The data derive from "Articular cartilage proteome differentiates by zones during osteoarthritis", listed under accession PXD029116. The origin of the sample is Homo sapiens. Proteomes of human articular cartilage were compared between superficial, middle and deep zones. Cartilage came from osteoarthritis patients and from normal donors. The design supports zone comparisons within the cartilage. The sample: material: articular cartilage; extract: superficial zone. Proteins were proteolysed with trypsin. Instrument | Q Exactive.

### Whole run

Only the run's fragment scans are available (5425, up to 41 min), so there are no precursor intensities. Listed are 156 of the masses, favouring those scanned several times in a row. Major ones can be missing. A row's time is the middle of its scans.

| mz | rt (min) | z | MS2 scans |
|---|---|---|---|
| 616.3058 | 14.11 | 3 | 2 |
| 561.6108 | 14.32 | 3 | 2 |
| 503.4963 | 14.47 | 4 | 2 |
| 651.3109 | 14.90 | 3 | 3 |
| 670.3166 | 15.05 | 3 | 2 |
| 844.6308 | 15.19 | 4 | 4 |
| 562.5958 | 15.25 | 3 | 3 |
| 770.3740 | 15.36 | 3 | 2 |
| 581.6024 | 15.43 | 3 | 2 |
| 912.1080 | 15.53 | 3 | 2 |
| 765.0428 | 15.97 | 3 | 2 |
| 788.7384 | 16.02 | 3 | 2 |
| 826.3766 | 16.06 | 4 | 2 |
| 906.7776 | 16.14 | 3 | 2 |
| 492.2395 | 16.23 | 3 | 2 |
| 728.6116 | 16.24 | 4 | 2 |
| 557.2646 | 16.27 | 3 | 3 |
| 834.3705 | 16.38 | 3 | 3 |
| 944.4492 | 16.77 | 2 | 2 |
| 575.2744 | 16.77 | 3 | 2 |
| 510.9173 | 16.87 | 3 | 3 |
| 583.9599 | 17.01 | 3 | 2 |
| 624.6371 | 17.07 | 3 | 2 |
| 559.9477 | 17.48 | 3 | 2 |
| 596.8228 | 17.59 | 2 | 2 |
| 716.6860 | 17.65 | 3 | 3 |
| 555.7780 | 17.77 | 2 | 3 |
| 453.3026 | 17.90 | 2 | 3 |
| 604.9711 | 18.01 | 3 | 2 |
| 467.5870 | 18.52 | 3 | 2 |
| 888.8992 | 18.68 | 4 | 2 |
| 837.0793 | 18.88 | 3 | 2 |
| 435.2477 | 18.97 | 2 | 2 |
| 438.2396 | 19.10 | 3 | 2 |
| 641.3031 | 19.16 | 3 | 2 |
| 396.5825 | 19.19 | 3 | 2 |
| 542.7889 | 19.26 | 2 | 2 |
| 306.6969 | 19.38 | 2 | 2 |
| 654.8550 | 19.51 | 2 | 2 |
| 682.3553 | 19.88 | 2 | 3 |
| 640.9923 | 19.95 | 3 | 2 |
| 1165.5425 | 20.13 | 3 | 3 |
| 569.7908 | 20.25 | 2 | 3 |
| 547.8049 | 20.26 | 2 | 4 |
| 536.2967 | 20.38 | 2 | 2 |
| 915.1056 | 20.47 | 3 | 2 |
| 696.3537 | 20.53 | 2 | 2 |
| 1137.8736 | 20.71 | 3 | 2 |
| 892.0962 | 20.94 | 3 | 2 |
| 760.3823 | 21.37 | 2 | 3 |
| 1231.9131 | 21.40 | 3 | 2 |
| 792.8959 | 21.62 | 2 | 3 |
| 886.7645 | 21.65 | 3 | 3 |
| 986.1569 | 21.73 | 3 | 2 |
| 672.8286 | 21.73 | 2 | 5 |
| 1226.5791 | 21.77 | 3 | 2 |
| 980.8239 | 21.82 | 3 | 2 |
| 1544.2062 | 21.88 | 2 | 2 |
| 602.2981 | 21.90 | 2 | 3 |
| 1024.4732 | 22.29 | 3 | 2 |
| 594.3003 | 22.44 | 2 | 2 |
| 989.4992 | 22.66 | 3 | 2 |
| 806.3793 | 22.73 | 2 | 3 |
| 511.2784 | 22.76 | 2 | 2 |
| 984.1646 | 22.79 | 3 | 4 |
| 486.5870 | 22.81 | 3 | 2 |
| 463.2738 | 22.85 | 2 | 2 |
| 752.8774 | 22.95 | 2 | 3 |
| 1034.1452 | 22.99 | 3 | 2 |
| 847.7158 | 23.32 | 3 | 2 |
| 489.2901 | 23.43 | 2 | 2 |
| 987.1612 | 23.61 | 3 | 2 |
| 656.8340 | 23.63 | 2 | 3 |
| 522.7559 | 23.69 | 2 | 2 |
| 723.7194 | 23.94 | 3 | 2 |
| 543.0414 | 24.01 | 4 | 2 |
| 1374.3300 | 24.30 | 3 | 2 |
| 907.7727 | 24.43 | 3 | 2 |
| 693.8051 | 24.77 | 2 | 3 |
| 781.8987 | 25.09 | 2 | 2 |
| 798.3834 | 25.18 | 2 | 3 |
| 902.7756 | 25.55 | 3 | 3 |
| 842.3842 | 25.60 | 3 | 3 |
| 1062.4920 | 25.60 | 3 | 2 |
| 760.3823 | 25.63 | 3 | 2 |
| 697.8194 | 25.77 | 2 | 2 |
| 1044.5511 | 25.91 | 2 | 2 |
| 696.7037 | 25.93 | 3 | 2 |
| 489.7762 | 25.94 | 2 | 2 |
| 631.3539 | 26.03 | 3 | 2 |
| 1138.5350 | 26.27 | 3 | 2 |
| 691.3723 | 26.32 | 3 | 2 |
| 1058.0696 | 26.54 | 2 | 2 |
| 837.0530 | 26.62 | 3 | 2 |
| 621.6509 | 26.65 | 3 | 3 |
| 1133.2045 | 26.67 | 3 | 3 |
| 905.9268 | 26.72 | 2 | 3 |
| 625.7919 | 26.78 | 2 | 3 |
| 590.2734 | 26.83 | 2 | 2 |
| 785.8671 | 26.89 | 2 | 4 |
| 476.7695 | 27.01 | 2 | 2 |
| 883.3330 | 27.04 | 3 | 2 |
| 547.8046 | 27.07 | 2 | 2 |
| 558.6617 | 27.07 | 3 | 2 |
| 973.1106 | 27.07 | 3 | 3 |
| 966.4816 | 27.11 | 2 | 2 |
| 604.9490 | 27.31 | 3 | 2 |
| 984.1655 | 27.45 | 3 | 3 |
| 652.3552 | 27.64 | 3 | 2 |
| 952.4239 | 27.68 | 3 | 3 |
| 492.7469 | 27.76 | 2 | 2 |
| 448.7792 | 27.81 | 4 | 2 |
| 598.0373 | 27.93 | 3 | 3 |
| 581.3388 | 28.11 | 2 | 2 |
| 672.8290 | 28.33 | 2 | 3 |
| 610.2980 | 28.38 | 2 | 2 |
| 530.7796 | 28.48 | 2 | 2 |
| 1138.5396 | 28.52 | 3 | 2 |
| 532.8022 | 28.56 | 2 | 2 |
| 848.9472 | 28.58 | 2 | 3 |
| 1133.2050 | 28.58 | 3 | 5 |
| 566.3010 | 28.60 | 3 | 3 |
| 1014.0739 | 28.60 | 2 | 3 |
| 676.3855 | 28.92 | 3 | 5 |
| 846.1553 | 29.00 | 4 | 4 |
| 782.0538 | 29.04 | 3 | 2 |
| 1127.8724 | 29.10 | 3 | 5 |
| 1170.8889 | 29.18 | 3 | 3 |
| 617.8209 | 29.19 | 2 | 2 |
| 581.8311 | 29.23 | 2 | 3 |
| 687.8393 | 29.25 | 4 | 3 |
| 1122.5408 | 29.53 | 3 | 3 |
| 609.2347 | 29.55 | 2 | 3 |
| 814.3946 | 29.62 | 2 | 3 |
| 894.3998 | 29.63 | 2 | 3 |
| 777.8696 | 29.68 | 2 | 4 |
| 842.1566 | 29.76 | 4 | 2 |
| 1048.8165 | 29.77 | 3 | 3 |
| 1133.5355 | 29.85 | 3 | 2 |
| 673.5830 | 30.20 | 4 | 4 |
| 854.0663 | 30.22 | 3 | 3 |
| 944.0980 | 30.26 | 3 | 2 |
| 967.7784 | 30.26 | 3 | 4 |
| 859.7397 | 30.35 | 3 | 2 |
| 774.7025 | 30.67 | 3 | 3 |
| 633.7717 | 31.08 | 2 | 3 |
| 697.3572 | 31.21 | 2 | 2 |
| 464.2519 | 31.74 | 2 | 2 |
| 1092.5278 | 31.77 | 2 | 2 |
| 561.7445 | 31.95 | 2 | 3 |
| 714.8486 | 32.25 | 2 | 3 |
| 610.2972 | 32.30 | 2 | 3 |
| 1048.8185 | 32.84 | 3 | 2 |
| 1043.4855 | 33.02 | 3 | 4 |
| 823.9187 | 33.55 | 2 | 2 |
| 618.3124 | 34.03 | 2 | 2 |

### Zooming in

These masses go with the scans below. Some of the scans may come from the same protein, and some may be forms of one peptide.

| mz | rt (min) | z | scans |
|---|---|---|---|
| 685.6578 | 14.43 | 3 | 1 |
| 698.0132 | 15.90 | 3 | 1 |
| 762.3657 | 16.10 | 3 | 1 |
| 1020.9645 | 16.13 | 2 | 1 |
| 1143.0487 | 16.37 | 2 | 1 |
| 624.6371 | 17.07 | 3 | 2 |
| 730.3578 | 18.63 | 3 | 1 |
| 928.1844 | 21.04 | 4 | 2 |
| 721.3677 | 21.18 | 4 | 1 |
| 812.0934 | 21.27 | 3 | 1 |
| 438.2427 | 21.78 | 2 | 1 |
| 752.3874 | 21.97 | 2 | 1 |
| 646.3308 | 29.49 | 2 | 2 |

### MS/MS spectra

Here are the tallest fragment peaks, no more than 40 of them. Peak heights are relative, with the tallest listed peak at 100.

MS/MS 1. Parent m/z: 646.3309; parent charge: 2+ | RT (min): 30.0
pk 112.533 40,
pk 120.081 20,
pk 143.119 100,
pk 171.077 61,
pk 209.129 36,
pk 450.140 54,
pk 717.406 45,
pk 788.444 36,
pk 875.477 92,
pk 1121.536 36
Candidates, best first:
- GIDMSAFAGLGPR - 0.90
Explained peaks:
  120.081 imm(F)
  143.119 a2
  717.406 y7
  788.444 y8
  875.477 y9
  1121.536 y11

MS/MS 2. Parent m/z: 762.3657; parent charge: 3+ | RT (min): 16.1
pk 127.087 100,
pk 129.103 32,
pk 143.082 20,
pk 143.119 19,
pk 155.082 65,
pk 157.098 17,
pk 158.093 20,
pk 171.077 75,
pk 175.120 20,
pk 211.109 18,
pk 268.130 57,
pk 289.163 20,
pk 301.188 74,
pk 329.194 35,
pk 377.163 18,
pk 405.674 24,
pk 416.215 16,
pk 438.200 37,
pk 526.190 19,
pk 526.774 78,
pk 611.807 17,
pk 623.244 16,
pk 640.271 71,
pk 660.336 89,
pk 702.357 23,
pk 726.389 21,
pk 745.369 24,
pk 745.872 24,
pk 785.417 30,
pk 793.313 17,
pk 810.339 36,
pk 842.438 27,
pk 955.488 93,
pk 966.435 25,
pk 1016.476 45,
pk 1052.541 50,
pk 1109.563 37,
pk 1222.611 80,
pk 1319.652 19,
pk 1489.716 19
Candidates, best first:
- VGPP[Oxidation]GSNGNP[Oxidation]GPP[Oxidation]GPP[Oxidation]GPSGKDGPK - 0.65
Explained peaks:
  127.087 int. GP-CO
  129.103 a2
  143.082 int. P[Oxidation]G-CO
  155.082 int. GP
  157.098 b2
  171.077 int. P[Oxidation]G
  211.109 int. PP[Oxidation]
  268.130 int. GPP[Oxidation]
  301.188 y3
  416.215 y4
  438.200 int. P[Oxidation]GPP[Oxidation]G
  526.774 y11(2+)
  611.807 y13(2+)
  660.336 y14(2+)
  745.369 y16(2+)
  745.872 y16(2+) iso1
  785.417 y8
  842.438 y9
  955.488 y10
  966.435 b11
  1016.476 y22(2+)
  1052.541 y11
  1109.563 y12
  1222.611 y13
  1319.652 y14

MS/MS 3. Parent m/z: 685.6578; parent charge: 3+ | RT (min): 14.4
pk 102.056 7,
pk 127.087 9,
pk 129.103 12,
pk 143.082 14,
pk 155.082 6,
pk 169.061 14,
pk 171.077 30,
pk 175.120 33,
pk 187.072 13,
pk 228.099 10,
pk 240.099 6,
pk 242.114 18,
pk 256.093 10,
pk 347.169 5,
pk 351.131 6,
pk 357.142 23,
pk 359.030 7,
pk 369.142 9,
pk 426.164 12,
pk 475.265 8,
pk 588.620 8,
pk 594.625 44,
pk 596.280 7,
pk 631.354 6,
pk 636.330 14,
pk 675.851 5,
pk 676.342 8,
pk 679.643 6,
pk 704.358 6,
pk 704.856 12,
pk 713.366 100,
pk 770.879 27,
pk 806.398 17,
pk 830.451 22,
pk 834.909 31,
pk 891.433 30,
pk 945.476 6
Candidates, best first:
- EGSP[Oxidation]GADGPP[Oxidation]GRDGAAGVKGDR - 0.75
Explained peaks:
  102.056 a1
  127.087 int. GP-CO
  143.082 int. AA
  155.082 int. GP
  169.061 b2-H2O
  171.077 int. P[Oxidation]G
  175.120 y1
  187.072 b2
  242.114 int. P[Oxidation]GA
  256.093 b3-H2O
  347.169 y3
  357.142 int. P[Oxidation]GAD
  369.142 b4-H2O
  426.164 b5-H2O
  475.265 y4
  594.625 y19(3+)
  596.280 int. PP[Oxidation]GRDG
  631.354 y6
  636.330 y13(2+)
  675.851 y14-H2O(2+)
  676.342 y14-NH3(2+)
  704.358 y15-H2O(2+)
  704.856 y15-NH3(2+)
  713.366 y15(2+)
  770.879 y16(2+)
  806.398 y17(2+)
  830.451 y9
  834.909 y18(2+)
  891.433 y19(2+)
  945.476 y10

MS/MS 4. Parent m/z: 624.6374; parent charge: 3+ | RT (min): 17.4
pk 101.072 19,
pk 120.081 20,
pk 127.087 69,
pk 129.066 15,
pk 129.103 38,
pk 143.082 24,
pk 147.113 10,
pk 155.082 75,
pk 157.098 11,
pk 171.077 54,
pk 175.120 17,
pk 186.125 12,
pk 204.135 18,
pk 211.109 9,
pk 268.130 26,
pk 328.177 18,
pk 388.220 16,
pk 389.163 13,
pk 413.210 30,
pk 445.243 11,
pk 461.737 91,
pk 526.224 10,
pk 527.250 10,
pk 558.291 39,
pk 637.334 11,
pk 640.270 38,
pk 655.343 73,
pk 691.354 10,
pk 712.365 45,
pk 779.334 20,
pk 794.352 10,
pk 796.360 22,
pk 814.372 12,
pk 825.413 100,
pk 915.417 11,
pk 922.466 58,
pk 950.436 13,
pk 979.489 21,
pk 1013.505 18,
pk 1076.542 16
Candidates, best first:
- VGPP[Oxidation]GSNGNPGPP[Oxidation]GPP[Oxidation]GPSGK - 0.65
Explained peaks:
  127.087 int. GP-CO
  129.103 a2
  143.082 int. P[Oxidation]G-CO
  147.113 y1
  155.082 int. GP
  157.098 b2
  171.077 int. P[Oxidation]G
  186.125 y2-H2O
  204.135 y2
  211.109 int. PP[Oxidation]
  268.130 int. GPP[Oxidation]
  328.177 y7(2+)
  388.220 y4
  413.210 y9(2+)
  445.243 y5
  461.737 y10(2+)
  526.224 int. PP[Oxidation]GSNG
  558.291 y6
  637.334 y7-H2O
  655.343 y7
  712.365 y8
  779.334 b9-NH3
  796.360 b9
  825.413 y9
  922.466 y10
  950.436 b11
  979.489 y11
  1076.542 y12

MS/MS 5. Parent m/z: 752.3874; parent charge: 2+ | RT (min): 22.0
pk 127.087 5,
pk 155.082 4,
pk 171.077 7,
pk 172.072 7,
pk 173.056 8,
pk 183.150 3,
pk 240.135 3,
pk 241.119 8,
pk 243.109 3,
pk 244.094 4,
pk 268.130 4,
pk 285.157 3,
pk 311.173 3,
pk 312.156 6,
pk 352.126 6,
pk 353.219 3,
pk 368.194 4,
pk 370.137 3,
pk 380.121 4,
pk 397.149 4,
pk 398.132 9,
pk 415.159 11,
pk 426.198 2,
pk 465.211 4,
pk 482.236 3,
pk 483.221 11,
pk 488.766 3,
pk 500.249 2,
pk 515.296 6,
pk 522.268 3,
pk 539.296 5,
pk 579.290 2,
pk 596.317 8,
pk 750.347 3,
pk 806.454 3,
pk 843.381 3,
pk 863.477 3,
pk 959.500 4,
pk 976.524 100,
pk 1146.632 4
Candidates, best first:
- DGANGIP[Oxidation]GPIGPP[Oxidation]GPR - 0.65
Explained peaks:
  127.087 int. GP-CO
  155.082 int. GP
  171.077 int. P[Oxidation]G
  172.072 int. NG
  173.056 b2
  243.109 int. GAN
  244.094 b3
  268.130 int. P[Oxidation]GP
  285.157 int. NGI
  397.149 b5-H2O
  398.132 b5-NH3
  415.159 b5
  488.766 y10(2+)
  522.268 y5-NH3
  539.296 y5
  579.290 y6-NH3
  596.317 y6
  806.454 y8
  863.477 y9
  959.500 y10-NH3
  976.524 y10
  1146.632 y12

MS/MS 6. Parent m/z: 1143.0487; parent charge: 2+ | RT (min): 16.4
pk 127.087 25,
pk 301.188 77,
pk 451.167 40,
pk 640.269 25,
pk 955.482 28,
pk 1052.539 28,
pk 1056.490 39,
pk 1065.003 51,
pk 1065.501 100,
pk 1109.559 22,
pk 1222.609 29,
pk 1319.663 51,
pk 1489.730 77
Candidates, best first:
- VGPP[Oxidation]GSNGNP[Oxidation]GPP[Oxidation]GPP[Oxidation]GPSGKDGPK - 0.35
Explained peaks:
  301.188 y3
  955.482 y10
  1052.539 y11
  1056.490 y23-NH3(2+)
  1065.003 y23(2+)
  1065.501 y23(2+) iso1
  1109.559 y12
  1222.609 y13
  1319.663 y14
  1489.730 y16

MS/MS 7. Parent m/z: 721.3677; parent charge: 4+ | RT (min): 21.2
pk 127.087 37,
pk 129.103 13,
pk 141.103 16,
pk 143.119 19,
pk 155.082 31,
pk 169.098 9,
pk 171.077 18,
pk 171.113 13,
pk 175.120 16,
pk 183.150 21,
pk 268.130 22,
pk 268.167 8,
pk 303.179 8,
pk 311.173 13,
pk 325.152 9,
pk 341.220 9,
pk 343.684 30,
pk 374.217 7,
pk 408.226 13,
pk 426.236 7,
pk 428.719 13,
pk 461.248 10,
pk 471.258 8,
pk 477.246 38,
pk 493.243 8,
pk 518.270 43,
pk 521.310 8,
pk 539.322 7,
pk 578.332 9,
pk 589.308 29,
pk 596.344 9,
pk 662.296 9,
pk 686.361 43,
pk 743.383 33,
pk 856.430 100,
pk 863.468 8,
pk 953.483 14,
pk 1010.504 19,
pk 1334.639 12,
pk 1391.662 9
Candidates, best first:
- GLTGPIGPP[Oxidation]GPAGANGEKGEVGPP[Oxidation]GPAGSAGAR - 0.65
Explained peaks:
  127.087 int. GP-CO
  141.103 int. PA-CO
  143.119 a2
  155.082 int. GP
  169.098 int. PA
  171.077 int. P[Oxidation]G
  171.113 b2
  175.120 y1
  268.130 int. GPP[Oxidation]
  268.167 int. GPI
  303.179 y3
  311.173 b4-H2O
  325.152 int. GPP[Oxidation]G
  343.684 y8(2+)
  374.217 y4
  408.226 b5-H2O
  426.236 b5
  428.719 y10(2+)
  461.248 y5
  477.246 y11(2+)
  493.243 int. PP[Oxidation]GPAG
  518.270 y6
  521.310 b6-H2O
  539.322 b6
  578.332 b7-H2O
  589.308 y7
  596.344 b7
  686.361 y8
  743.383 y9
  856.430 y10
  863.468 b10
  953.483 y11
  1010.504 y12

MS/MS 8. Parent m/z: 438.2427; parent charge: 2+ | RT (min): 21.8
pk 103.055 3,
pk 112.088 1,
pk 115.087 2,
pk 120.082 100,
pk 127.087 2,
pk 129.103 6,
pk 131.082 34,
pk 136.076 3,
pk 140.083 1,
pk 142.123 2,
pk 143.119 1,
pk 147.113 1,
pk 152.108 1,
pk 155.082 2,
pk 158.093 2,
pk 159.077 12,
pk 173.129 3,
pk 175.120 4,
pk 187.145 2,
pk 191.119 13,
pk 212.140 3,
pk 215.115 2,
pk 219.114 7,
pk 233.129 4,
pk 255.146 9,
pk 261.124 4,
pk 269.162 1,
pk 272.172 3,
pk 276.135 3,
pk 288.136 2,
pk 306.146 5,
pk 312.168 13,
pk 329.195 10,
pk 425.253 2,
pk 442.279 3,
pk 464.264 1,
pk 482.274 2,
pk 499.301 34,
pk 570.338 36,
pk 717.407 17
Candidates, best first:
- SAFAGLGPR - 0.99
Explained peaks:
  112.088 imm(R-NH3)
  120.082 imm(F)
  127.087 int. GP-CO
  131.082 a2
  155.082 int. GP
  158.093 y1-NH3
  159.077 b2
  175.120 y1
  191.119 int. AF-CO
  219.114 int. AF
  255.146 y2-NH3
  272.172 y2
  276.135 int. FAG
  288.136 b3-H2O
  306.146 b3
  312.168 y3-NH3
  329.195 y3
  425.253 y4-NH3
  442.279 y4
  482.274 y5-NH3
  499.301 y5
  570.338 y6
  717.407 y7

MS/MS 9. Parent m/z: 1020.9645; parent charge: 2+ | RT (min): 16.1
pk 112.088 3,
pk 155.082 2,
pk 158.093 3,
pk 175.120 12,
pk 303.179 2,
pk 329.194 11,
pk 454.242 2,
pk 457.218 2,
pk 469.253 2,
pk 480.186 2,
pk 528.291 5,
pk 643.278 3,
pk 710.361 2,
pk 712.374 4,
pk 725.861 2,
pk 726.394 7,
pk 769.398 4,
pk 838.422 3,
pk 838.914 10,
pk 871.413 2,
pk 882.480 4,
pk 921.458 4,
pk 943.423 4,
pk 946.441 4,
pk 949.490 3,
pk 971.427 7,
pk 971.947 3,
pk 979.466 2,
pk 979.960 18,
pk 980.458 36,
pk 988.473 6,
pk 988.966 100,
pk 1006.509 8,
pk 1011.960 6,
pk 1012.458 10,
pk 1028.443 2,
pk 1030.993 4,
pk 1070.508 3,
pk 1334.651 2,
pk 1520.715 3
Candidates, best first:
- QGDRGEAGAQ[Deamidated]GPM[Oxidation]GPSGPAGAR - 0.55
- QGDRGEAGAQ[Deamidated]GP[Oxidation]MGPSGPAGAR - 0.30
Same sequence; the site is what is uncertain.
Explained peaks for the first candidate:
  112.088 imm(R-NH3)
  158.093 a2
  175.120 y1
  303.179 y3
  454.242 y5-NH3
  457.218 b4
  528.291 y6
  643.278 b6
  712.374 y8
  769.398 y9
  943.423 a10
  949.490 y11-CH4SO
  971.427 b10
  988.966 p-CH4SO(2+)
  1006.509 y12-CH4SO
  1011.960 p-H2O(2+)
  1012.458 p-NH3(2+)
  1028.443 b11
  1070.508 y12
  1334.651 y16-CH4SO
  1520.715 y18-CH4SO

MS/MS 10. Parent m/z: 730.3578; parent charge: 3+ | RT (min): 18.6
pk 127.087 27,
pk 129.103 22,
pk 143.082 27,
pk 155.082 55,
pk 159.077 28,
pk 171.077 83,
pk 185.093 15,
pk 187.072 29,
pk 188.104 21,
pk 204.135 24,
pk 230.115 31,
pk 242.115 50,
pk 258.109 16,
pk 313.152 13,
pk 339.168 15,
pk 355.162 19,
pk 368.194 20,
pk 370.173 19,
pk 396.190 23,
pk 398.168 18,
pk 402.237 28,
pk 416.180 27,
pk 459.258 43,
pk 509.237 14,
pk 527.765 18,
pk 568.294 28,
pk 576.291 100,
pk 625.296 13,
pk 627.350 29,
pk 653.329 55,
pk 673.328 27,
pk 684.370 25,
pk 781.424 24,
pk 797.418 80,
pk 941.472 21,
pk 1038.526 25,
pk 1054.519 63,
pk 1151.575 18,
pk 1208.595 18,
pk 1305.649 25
Candidates, best first:
- GETGAVGAP[Oxidation]GAPGPP[Oxidation]GSP[Oxidation]GPAGPTGK - 0.70
Explained peaks:
  127.087 int. PG-CO
  129.103 y1-H2O
  143.082 int. P[Oxidation]G-CO
  155.082 int. PG
  159.077 a2
  171.077 int. P[Oxidation]G
  185.093 int. AP[Oxidation]
  187.072 b2
  204.135 y2
  230.115 int. TGA
  242.115 int. GAP[Oxidation]
  258.109 int. P[Oxidation]GS
  313.152 int. AP[Oxidation]GA
  339.168 int. P[Oxidation]GAP
  355.162 int. PP[Oxidation]GS
  396.190 int. P[Oxidation]GAPG
  398.168 b5-H2O
  402.237 y4
  416.180 b5
  459.258 y5
  509.237 int. PGPP[Oxidation]GS
  527.765 y12(2+)
  576.291 y13(2+)
  625.296 b8-H2O
  627.350 y7
  653.329 y15(2+)
  684.370 y8
  797.418 y9
  941.472 y11
  1054.519 y12
  1151.575 y13
  1208.595 y14
  1305.649 y15

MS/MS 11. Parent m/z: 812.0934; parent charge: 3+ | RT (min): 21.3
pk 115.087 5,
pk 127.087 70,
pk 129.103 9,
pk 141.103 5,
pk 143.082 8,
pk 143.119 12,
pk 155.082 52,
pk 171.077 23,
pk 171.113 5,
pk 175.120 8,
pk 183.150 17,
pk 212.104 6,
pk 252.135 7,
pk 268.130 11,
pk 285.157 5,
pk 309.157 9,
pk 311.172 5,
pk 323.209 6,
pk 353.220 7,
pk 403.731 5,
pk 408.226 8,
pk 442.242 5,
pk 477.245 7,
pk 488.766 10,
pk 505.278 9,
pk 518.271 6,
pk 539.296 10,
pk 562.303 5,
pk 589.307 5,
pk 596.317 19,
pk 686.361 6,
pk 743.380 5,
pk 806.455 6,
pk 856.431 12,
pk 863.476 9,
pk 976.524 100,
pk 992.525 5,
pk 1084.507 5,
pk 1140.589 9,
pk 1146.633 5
Candidates, best first:
- GPPGPVGPSGKDGANGIP[Oxidation]GPIGPP[Oxidation]GPR - 0.70
Explained peaks:
  127.087 a2
  143.082 int. P[Oxidation]G-CO
  143.119 int. GI-CO
  155.082 b2
  171.077 int. P[Oxidation]G
  171.113 int. GI
  175.120 y1
  252.135 b3
  268.130 int. P[Oxidation]GP
  285.157 int. NGI
  309.157 b4
  311.172 int. GPVG
  403.731 y8(2+)
  408.226 int. PGPVG
  442.242 y4
  488.766 y10(2+)
  505.278 b6
  539.296 y5
  562.303 b7
  596.317 y6
  686.361 y15-NH3(2+)
  743.380 y16-H2O(2+)
  806.455 y8
  863.476 y9
  976.524 y10
  1140.589 y25(2+)
  1146.633 y12

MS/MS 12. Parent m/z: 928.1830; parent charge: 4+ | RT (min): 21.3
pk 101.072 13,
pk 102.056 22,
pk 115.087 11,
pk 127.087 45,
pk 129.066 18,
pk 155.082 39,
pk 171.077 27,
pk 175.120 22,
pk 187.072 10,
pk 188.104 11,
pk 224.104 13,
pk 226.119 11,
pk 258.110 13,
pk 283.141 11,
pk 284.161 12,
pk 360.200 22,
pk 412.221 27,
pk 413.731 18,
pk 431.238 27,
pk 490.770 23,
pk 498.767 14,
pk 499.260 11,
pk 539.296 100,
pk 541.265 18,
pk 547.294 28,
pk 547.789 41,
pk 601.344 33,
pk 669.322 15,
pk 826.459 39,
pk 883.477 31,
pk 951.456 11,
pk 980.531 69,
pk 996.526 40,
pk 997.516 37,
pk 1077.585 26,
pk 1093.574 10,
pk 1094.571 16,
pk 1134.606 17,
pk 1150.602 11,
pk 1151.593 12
Candidates, best first:
- AGEP[Oxidation]GLQGPAGPP[Oxidation]GEKGEP[Oxidation]GDDGPSGAEGPP[Oxidation]GPQGLAGQR - 0.15
- AGEP[Oxidation]GLQGPAGP[Oxidation]P[Oxidation]GEKGEP[Oxidation]GDDGPSGAEGPPGPQGLAGQR - 0.10
- AGEP[Oxidation]GLQGPAGPP[Oxidation]GEKGEP[Oxidation]GDDGP[Oxidation]SGAEGPPGPQGLAGQR - 0.10
Same sequence; the site is what is uncertain.
Explained peaks for the first candidate:
  101.072 a2
  102.056 imm(E)
  129.066 b2
  175.120 y1
  226.119 int. GPA
  258.110 b3
  283.141 int. QGP
  284.161 int. P[Oxidation]GL
  360.200 y3
  412.221 int. P[Oxidation]GLQ
  413.731 y8(2+)
  431.238 y4
  498.767 y10(2+)
  541.265 b6
  547.294 y11(2+)
  601.344 y6
  669.322 b7
  826.459 y8
  883.477 y9
  951.456 b11
  996.526 y10
  1093.574 y11
  1150.602 y12

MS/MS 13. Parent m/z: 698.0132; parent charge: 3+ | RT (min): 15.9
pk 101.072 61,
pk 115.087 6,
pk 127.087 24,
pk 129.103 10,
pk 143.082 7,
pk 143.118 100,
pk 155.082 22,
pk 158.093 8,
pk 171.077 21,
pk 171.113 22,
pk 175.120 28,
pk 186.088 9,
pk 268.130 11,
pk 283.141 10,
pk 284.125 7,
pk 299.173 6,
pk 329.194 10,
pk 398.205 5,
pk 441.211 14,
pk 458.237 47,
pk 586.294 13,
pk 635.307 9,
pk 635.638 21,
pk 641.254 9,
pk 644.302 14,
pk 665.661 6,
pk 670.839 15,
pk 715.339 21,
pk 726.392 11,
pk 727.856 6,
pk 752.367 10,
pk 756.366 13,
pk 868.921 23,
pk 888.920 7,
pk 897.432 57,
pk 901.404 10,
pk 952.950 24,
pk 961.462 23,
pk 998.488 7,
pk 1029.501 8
Candidates, best first:
- GIQGPQGPRGDKGEAGEPGER - 0.99
Explained peaks:
  101.072 imm(Q)
  127.087 int. GP-CO
  143.118 a2
  155.082 int. GP
  158.093 y1-NH3
  171.113 b2
  175.120 y1
  186.088 int. QG
  283.141 int. QGP
  284.125 int. GEP
  299.173 b3
  441.211 y4-NH3
  458.237 y4
  644.302 y6
  715.339 y7
  727.856 y14(2+)
  756.366 y15(2+)
  868.921 y17(2+)
  888.920 y18-NH3(2+)
  897.432 y18(2+)
  901.404 y9
  952.950 y19-NH3(2+)
  961.462 y19(2+)
  1029.501 y10

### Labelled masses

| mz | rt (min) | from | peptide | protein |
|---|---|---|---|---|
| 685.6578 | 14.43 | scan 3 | EGSP[Oxidation]GADGPP[Oxidation]GRDGAAGVKGDR (uncertain) | COL2A1, if the peptide is right |
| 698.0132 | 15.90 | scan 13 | GIQGPQGPRGDKGEAGEPGER | COL2A1 |
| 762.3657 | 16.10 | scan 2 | VGPP[Oxidation]GSNGNP[Oxidation]GPP[Oxidation]GPP[Oxidation]GPSGKDGPK (uncertain) | COL2A1, if the peptide is right |
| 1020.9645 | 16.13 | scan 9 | QGDRGEAGAQ[Deamidated]GPM[Oxidation]GPSGPAGAR (site uncertain) | COL2A1 |
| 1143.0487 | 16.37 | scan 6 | VGPP[Oxidation]GSNGNP[Oxidation]GPP[Oxidation]GPP[Oxidation]GPSGKDGPK (only a guess) | COL2A1, if the peptide is right |
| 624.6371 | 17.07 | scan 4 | VGPP[Oxidation]GSNGNPGPP[Oxidation]GPP[Oxidation]GPSGK (uncertain) | COL2A1, if the peptide is right |
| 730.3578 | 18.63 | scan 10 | GETGAVGAP[Oxidation]GAPGPP[Oxidation]GSP[Oxidation]GPAGPTGK (uncertain) | COL2A1, if the peptide is right |
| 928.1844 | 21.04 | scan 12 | AGEP[Oxidation]GLQGPAGPP[Oxidation]GEKGEP[Oxidation]GDDGPSGAEGPP[Oxidation]GPQGLAGQR (only a guess) | COL2A1, if the peptide is right |
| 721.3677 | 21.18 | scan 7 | GLTGPIGPP[Oxidation]GPAGANGEKGEVGPP[Oxidation]GPAGSAGAR (uncertain) | COL2A1, if the peptide is right |
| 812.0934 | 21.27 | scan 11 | GPPGPVGPSGKDGANGIP[Oxidation]GPIGPP[Oxidation]GPR (uncertain) | COL2A1, if the peptide is right |
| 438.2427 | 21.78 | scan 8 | SAFAGLGPR | COL2A1 |
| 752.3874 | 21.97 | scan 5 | DGANGIP[Oxidation]GPIGPP[Oxidation]GPR (uncertain) | COL2A1, if the peptide is right |
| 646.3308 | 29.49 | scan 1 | GIDMSAFAGLGPR | COL2A1 |

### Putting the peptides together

- Scans 1, 8, 9 and 13: 4 peptides of Collagen alpha-1(II) chain (COL2A1, P02458). These scans cover residues 1085-1127 and 1217-1229 of its 1487 residues. Scans 2, 3, 4, 5, 6, 7, 10, 11 and 12 may belong here too.